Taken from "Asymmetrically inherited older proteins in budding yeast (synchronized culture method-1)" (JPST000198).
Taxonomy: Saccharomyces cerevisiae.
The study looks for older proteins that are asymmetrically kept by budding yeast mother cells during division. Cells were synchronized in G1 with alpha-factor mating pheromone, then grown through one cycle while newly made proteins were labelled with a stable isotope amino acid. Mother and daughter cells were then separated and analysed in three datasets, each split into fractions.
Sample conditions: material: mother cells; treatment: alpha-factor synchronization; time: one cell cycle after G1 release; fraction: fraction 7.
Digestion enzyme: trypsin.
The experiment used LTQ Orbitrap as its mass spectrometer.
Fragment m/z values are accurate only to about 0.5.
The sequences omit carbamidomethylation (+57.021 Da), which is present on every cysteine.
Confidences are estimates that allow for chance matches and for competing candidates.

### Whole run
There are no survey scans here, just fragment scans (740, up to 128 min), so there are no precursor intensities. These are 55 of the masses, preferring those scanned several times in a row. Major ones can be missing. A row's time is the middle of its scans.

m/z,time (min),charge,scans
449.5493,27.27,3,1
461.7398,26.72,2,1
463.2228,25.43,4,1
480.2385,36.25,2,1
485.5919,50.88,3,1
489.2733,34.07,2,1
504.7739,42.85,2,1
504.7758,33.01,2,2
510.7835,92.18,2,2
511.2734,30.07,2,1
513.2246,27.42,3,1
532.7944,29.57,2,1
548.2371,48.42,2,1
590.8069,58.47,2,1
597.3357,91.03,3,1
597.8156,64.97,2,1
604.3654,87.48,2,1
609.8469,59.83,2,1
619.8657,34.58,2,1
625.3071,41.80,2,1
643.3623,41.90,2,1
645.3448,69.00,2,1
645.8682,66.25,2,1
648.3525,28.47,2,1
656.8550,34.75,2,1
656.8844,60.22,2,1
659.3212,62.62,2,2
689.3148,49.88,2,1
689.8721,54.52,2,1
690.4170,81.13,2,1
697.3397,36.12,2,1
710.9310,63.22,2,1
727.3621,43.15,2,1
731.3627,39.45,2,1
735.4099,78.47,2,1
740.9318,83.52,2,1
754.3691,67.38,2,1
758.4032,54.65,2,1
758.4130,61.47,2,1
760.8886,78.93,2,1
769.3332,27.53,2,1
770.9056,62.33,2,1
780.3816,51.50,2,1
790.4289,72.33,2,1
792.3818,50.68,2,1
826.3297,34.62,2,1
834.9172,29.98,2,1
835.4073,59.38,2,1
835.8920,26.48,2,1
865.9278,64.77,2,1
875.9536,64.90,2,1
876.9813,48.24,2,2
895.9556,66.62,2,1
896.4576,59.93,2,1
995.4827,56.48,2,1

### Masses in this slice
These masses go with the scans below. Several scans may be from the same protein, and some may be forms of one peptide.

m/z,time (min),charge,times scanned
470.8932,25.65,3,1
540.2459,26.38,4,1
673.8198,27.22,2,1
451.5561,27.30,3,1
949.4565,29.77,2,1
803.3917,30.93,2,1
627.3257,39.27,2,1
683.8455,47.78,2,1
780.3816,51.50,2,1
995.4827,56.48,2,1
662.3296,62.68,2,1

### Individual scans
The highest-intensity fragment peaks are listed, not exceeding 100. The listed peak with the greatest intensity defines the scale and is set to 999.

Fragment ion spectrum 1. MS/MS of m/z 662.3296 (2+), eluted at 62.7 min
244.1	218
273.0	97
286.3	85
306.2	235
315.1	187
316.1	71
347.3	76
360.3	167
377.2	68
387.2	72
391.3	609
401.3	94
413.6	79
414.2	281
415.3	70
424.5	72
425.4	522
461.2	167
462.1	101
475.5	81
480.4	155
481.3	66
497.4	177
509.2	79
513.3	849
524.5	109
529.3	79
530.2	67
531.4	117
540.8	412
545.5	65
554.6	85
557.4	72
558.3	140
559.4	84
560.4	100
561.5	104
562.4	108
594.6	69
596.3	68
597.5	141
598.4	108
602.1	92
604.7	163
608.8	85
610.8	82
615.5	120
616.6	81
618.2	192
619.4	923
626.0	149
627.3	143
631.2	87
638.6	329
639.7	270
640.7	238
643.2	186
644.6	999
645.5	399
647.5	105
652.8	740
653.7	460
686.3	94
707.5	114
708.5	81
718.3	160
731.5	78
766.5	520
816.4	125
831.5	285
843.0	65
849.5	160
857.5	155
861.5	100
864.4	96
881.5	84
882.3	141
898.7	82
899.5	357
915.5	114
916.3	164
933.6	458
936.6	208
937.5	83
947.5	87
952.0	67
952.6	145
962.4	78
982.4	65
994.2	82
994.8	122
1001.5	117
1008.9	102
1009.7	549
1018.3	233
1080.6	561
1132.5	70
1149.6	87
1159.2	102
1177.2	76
Peak identities: 1080.6 y(9)+ | 1009.7 y(8)+ | 425.4 y(3)+ | 766.5 y(6)+ | 540.8 y(9)++ | 899.5 b(8)+ | 638.6 y(5)+ | 244.1 b(2)+ | 315.1 b(3)+ | 952.6 y(7)+ | 882.3 b(8)-NH3+ | 558.3 b(5)+ | 524.5 y(4)+ | 686.3 b(6)+ | 881.5 b(8)-H2O+
Interpretation: DQAGWQNVLMR(+6) [very strong, 99%]
Source protein: Saccharopine dehydrogenase [NAD(+), L-lysine-forming] (LYS1, P38998)

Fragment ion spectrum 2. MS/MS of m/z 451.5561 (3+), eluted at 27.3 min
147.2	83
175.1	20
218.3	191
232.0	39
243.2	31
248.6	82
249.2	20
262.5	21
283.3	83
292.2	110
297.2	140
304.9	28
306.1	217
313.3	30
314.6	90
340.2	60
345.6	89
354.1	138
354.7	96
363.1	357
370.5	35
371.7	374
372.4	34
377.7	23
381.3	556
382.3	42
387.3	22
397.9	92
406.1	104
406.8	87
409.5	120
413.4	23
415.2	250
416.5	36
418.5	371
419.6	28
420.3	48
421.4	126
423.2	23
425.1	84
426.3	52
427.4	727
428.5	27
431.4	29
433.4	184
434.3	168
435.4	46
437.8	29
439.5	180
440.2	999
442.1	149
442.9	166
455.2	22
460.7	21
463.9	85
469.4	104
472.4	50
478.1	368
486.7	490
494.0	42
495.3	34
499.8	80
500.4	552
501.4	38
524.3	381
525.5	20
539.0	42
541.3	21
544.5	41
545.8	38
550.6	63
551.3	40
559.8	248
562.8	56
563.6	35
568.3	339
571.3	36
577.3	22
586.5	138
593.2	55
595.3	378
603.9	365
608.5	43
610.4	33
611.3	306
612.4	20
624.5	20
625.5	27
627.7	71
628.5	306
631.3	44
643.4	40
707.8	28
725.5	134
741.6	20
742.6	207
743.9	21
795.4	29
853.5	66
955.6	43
Peak identities: 427.4 b(8)++ | 500.4 y(4)+ | 524.3 b(5)+ | 371.7 y(6)++ | 363.1 b(7)++ | 628.5 y(5)+ | 611.3 b(6)+ | 415.2 y(7)++ | 306.1 b(6)++ | 742.6 y(6)+ | 297.2 b(6)-H2O++ | 725.5 y(6)-NH3+ or b(7)+ | 292.2 b(3)-H2O+ | 853.5 b(8)+ | 593.2 b(6)-H2O+ | 501.4 y(4)+ isotope | 387.3 y(3)+ | 612.4 b(6)+ isotope
Interpretation: DHGDVSNQLYAK(+6) [very strong, 99%]
Source protein: V-type proton ATPase subunit B (VMA2, P16140)

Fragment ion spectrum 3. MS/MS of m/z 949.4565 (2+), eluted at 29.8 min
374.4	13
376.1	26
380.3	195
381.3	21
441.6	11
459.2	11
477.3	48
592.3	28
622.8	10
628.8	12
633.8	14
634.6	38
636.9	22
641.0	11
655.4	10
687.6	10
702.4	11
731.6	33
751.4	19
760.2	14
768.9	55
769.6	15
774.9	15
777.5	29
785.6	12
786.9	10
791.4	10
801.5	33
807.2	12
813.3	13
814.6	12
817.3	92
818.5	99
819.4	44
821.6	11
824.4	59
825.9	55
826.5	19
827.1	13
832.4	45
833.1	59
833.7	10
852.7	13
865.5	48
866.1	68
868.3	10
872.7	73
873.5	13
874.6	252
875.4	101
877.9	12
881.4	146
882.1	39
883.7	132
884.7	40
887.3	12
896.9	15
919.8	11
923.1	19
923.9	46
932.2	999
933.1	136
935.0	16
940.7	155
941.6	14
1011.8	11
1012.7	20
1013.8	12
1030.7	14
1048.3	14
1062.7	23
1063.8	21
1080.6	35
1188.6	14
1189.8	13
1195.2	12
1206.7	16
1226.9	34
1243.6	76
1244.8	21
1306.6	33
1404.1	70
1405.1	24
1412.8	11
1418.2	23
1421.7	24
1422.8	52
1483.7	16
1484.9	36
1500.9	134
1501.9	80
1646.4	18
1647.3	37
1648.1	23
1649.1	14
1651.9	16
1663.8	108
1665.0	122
Peak identities: 874.6 b(15)-H2O++ | 380.3 b(3)-H2O+ | 940.7 precursor-H2O++ | 881.4 y(15)++ | 1500.9 y(13)+ | 883.7 b(15)++ | 1663.8 y(14)+ | 818.5 y(7)+ | 1501.9 y(13)+ isotope | 1243.6 y(11)+ | 477.3 y(4)+ | 832.4 y(14)++ | 819.4 y(7)+ isotope | 1080.6 b(9)+ | 801.5 y(7)-NH3+ | 1306.6 b(11)+ | 592.3 y(5)+ | 376.1 y(3)+ | 1421.7 b(12)+ | 1062.7 b(9)-H2O+ | 381.3 b(3)-H2O+ isotope | 1244.8 y(11)+ isotope
Interpretation: HPYAWPVTKPEDTKDN [very strong, 99%]
Source protein: Glucose-6-phosphate 1-dehydrogenase (ZWF1, P11412)

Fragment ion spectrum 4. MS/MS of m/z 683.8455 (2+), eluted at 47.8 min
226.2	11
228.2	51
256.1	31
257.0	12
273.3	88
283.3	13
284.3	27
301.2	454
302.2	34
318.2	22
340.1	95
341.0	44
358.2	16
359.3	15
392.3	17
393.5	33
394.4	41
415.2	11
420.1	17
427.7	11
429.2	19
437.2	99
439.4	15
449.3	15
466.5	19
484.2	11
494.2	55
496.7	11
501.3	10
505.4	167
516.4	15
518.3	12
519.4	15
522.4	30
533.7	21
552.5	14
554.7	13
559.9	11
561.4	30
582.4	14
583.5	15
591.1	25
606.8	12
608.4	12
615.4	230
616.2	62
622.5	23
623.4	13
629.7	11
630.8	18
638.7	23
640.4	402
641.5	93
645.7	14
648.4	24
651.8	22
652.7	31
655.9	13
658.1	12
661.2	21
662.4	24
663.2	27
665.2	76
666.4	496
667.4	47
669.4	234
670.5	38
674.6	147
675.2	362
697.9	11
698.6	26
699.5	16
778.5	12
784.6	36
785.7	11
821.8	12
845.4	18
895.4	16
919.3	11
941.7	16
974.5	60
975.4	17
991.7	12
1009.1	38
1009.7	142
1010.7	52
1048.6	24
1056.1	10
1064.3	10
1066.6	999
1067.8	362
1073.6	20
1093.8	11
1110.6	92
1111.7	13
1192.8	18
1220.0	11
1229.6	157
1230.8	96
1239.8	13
Peak identities: 1066.6 y(9)+ | 301.2 b(2)+ | 675.2 precursor-H2O++ | 1067.8 y(9)+ isotope | 669.4 y(5)+ | 615.4 y(10)++ | 505.4 y(4)-NH3+ or y(8)++ | 1229.6 y(10)+ | 1009.7 y(8)+ | 437.2 b(4)-H2O+ | 1230.8 y(10)+ isotope | 340.1 b(3)-H2O+ | 273.3 a(2)+ | 974.5 b(8)+ | 1010.7 y(8)+ isotope | 670.5 y(5)+ isotope | 784.6 y(6)+ | 393.5 y(3)+ | 522.4 y(4)+ | 1048.6 y(9)-H2O+ | 975.4 b(8)+ isotope | 785.7 y(6)+ isotope
Interpretation: HYGPQDFEVLR(+6) [very strong, 99%]
Source protein: Serine/threonine-protein kinase SCH9 (SCH9, P11792)

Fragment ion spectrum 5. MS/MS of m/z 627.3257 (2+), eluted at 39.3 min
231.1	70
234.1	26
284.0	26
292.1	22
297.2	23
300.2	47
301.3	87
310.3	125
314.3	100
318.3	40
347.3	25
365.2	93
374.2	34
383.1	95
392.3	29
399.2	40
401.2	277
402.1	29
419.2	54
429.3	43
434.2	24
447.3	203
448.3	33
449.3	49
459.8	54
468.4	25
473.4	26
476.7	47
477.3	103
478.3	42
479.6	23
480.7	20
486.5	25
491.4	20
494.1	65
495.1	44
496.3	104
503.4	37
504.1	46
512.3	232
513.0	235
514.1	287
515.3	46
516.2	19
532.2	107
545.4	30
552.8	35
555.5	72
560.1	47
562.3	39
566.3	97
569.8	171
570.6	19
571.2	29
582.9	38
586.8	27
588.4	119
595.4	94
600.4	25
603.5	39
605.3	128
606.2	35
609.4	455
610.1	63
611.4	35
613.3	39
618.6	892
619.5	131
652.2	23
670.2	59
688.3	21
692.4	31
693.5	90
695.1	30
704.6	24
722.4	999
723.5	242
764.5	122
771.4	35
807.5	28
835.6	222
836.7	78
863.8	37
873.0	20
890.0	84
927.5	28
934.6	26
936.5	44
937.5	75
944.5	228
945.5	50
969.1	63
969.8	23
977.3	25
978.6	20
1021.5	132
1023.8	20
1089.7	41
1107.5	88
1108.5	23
Peak identities: 722.4 y(6)+ | 618.6 precursor-H2O++ | 514.1 b(5)-H2O+ | 401.2 b(4)-H2O+ | 723.5 y(6)+ isotope | 512.3 y(9)++ | 835.6 y(7)+ | 569.8 y(10)++ | 532.2 b(5)+ | 566.3 y(4)+ | 836.7 y(7)+ isotope | 231.1 b(2)+ | 419.2 b(4)+ | 300.2 b(3)-H2O+ | 515.3 b(5)-H2O+ isotope | 936.5 y(8)+ | 613.3 b(6)-H2O+ | 402.1 b(4)-H2O+ isotope | 688.3 b(7)+
Interpretation: DDSTIVGLHYK(+6) [strong, 95%]
Source protein: Casein kinase I homolog 1 (YCK1, P23291) (or a close relative)

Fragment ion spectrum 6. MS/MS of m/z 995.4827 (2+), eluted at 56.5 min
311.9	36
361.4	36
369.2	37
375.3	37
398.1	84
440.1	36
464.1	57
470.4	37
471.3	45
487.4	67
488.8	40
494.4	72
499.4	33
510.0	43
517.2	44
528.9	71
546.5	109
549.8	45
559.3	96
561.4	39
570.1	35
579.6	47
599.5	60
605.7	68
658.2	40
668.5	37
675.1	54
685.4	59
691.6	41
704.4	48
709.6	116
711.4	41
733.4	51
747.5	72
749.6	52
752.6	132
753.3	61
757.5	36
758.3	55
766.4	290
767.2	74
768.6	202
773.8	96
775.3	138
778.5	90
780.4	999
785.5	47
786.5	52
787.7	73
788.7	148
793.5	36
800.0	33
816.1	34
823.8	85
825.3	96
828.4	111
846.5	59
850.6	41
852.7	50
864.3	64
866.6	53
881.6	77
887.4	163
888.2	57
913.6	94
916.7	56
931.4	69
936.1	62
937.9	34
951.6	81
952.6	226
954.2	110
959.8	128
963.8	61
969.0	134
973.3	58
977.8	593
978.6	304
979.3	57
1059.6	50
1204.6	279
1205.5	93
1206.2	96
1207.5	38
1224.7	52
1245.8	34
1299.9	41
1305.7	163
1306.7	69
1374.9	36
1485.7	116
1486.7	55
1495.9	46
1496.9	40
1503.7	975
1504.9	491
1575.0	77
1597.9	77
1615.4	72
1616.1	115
Peak identities: none
Interpretation: not identified

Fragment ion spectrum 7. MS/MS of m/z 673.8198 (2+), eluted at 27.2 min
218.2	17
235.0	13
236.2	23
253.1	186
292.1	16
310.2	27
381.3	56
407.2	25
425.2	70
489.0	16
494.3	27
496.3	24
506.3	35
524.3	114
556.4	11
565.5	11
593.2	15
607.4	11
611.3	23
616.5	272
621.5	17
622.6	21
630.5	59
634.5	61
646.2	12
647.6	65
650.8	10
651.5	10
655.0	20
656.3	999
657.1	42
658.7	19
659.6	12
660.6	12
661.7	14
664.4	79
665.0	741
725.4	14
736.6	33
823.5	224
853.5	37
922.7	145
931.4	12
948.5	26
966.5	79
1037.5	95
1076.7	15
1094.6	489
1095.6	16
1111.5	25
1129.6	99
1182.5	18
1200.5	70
Compared with scan 2, this peptide measures about 6.02 Da lighter. Recurring here: that scan's b(5)+, b(6)+ and b(8)+. Moved by the same mass: scan 2's y(3)+ to 381.3, y(4)+ to 494.3, y(5)+ to 622.6.
Peak identities: 665.0 precursor-H2O++ | 1094.6 y(10)+ | 616.5 y(11)++ | 823.5 y(7)+ | 253.1 b(2)+ | 922.7 y(8)+ | 524.3 b(5)+ | 1129.6 b(10)+ | 1037.5 y(9)+ | 966.5 b(9)+ | 425.2 b(4)+ | 1200.5 b(11)+ | 381.3 y(3)+ | 853.5 b(8)+ | 506.3 b(5)-H2O+ | 310.2 b(3)+ | 494.3 y(4)+ | 948.5 b(9)-H2O+ | 407.2 b(4)-H2O+ | 1111.5 b(10)-H2O+ | 496.3 a(5)+ | 611.3 b(6)+ | 236.2 b(2)-NH3+ | 622.6 y(5)+ | 218.2 y(2)+ | 1095.6 y(10)+ isotope
Interpretation: DHGDVSNQLYAK [very strong, 99%]
Source protein: V-type proton ATPase subunit B (VMA2, P16140)

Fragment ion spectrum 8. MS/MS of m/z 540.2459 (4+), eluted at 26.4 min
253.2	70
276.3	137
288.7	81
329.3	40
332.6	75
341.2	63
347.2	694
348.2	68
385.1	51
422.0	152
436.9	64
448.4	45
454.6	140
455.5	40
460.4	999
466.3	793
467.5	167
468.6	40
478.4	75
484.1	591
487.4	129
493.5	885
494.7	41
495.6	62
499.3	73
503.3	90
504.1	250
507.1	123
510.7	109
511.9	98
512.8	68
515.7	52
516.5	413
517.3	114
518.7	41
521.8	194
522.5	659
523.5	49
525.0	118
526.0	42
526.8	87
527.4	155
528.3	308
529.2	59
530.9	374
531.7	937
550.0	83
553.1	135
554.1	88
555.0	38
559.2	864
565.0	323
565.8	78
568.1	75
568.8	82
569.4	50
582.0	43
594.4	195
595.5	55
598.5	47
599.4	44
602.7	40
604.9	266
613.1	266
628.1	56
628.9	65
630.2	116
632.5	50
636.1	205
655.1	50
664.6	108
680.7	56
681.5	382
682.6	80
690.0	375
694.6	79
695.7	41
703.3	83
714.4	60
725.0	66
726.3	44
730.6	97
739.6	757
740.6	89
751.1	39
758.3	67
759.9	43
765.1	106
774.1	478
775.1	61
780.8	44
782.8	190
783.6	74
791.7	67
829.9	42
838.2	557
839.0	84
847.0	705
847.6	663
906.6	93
Peak identities: 460.4 b(11)+++ | 493.5 b(12)+++ | 466.3 y(4)+ | 739.6 b(12)++ | 847.0 b(14)++ | 522.5 b(13)+++ | 681.5 y(6)+ | 690.0 b(11)++ | 636.1 y(16)+++ | 594.4 y(5)+ | 782.8 b(13)++ | 507.1 y(13)+++ | 730.6 b(12)-H2O++ | 503.3 b(4)+ | 682.6 y(6)+ isotope | 253.2 b(2)+ | 595.5 y(5)+ isotope
Interpretation: DHYSHENDHQDVSQLATR(+6) [very strong, 99%]
Source protein: Zinc-regulated transporter 2 (ZRT2, Q12436)

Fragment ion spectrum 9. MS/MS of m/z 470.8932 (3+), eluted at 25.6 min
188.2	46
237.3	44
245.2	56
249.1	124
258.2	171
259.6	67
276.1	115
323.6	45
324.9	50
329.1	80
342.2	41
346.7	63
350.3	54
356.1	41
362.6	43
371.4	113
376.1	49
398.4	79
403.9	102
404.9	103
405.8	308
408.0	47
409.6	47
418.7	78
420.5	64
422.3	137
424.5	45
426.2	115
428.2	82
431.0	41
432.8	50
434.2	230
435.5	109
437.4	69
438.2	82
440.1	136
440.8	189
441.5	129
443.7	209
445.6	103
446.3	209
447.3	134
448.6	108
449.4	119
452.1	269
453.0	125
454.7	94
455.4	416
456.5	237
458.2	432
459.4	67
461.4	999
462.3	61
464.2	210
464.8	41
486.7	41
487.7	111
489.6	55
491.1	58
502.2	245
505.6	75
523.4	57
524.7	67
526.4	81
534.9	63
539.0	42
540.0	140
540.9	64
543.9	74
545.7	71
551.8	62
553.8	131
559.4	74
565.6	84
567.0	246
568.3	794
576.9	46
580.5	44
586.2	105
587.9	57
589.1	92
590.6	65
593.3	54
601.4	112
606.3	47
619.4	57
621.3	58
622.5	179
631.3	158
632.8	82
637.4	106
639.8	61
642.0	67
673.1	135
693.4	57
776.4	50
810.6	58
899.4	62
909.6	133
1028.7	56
Peak identities: 568.3 b(10)++ | 455.4 b(8)++ | 405.8 b(7)++ | 502.2 y(4)+ | 446.3 b(8)-H2O++ | 258.2 y(2)-H2O+ | 422.3 b(11)+++ | 673.1 b(6)+ | 276.1 y(2)+ | 601.4 y(5)+ | 637.4 y(11)++ | 632.8 b(11)++ | 587.9 y(10)++ | 523.4 y(9)++
Interpretation: HVESGYHVPEEK [very strong, 99%]
Source protein: GLC7-interacting protein 3 (GIP3, Q03016)

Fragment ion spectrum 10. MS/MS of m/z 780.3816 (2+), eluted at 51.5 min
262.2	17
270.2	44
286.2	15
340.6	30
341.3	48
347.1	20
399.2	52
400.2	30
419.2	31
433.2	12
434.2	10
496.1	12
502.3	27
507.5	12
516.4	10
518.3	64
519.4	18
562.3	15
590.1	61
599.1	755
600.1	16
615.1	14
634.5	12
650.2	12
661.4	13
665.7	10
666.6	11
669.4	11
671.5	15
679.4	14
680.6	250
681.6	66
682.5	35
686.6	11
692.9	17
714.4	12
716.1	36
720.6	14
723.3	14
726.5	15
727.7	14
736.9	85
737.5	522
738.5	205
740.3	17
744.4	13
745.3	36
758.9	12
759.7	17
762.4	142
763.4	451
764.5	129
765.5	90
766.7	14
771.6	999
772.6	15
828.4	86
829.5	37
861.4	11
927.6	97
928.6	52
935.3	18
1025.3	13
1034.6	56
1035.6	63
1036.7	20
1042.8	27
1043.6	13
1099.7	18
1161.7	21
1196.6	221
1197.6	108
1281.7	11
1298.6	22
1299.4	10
Peak identities: none
Interpretation: none found

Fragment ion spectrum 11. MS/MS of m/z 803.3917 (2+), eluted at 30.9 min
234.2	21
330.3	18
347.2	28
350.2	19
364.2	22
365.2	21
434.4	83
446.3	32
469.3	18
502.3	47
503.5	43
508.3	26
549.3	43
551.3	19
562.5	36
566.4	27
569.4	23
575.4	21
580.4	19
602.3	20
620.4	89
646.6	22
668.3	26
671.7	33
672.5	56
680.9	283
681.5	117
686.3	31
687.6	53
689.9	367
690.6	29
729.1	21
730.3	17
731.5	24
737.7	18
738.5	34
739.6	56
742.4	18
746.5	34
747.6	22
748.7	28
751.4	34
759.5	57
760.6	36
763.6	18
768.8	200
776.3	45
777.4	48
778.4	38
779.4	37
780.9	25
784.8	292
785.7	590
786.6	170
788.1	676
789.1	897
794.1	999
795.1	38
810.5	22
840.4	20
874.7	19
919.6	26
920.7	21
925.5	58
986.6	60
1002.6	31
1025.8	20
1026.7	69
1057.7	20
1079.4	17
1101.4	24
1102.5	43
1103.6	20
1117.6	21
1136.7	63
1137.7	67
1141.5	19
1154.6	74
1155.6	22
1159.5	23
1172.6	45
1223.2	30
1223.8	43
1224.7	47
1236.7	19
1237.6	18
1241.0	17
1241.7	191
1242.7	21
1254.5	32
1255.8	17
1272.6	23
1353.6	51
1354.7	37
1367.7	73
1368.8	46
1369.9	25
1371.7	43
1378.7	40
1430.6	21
Peak identities: 794.1 precursor-H2O++ | 689.9 y(12)++ | 680.9 y(12)-H2O++ | 1241.7 y(11)+ | 681.5 b(6)+ | 434.4 b(4)-H2O+ | 1154.6 y(10)+ | 1026.7 y(9)+ | 1137.7 y(10)-NH3+ | 1136.7 y(10)-H2O+ | 925.5 y(8)+ | 739.6 y(6)+ | 1224.7 y(11)-NH3+ | 1378.7 y(12)+ | 562.5 b(5)-H2O+ | 347.2 b(3)-H2O+ | 810.5 y(7)+ | 1155.6 y(10)+ isotope | 1242.7 y(11)+ isotope
Interpretation: NIHSQTDALADQMR(+6) [very strong, 99%]
Source protein: Phosphatidylinositol 4-kinase PIK1 (PIK1, P39104)

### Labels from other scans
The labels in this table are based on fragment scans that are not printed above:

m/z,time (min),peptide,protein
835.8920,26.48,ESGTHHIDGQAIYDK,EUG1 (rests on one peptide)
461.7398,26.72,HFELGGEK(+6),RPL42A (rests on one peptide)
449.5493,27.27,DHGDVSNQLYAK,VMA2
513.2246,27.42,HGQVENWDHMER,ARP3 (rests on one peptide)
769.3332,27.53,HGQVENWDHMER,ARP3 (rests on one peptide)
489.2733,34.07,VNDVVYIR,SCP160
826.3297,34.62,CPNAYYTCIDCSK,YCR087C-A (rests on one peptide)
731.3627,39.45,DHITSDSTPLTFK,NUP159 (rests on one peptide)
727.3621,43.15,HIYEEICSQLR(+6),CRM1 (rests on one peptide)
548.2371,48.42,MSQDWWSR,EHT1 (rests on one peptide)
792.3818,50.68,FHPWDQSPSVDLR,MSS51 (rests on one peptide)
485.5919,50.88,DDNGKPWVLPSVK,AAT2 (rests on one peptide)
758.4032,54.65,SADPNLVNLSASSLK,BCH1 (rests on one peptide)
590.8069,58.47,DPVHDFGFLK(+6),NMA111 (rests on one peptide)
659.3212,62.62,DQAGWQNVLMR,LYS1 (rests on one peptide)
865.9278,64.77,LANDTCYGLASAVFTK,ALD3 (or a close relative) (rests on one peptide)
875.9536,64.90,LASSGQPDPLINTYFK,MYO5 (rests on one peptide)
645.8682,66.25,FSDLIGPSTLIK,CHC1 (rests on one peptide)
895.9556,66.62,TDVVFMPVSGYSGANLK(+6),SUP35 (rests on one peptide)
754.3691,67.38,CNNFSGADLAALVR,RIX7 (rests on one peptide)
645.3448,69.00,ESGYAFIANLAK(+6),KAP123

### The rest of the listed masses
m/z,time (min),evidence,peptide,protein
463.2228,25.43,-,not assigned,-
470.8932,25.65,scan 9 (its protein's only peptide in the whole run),HVESGYHVPEEK,GIP3 (rests on one peptide)
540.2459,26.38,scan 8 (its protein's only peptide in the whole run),DHYSHENDHQDVSQLATR(+6),ZRT2 (rests on one peptide)
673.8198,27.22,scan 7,DHGDVSNQLYAK,VMA2
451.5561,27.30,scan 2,DHGDVSNQLYAK(+6),VMA2
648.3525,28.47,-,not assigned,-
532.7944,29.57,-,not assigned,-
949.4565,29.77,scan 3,HPYAWPVTKPEDTKDN,ZWF1
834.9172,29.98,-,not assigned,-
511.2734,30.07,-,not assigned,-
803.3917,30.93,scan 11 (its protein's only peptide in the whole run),NIHSQTDALADQMR(+6),PIK1 (rests on one peptide)
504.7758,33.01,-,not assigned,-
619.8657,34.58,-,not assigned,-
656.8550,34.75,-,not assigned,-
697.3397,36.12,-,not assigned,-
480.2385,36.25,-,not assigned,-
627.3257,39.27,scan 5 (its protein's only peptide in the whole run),DDSTIVGLHYK(+6),YCK1 (or a close relative) (rests on one peptide)
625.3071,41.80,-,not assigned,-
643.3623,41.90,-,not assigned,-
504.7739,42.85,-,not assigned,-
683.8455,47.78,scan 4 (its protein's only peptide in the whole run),HYGPQDFEVLR(+6),SCH9 (rests on one peptide)
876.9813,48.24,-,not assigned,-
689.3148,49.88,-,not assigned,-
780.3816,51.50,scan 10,not assigned,-
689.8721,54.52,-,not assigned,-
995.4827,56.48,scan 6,not assigned,-
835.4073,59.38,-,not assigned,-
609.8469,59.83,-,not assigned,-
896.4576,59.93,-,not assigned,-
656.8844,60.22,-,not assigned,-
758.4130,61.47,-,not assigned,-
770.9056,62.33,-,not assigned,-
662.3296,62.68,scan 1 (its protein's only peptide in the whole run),DQAGWQNVLMR(+6),LYS1 (rests on one peptide)
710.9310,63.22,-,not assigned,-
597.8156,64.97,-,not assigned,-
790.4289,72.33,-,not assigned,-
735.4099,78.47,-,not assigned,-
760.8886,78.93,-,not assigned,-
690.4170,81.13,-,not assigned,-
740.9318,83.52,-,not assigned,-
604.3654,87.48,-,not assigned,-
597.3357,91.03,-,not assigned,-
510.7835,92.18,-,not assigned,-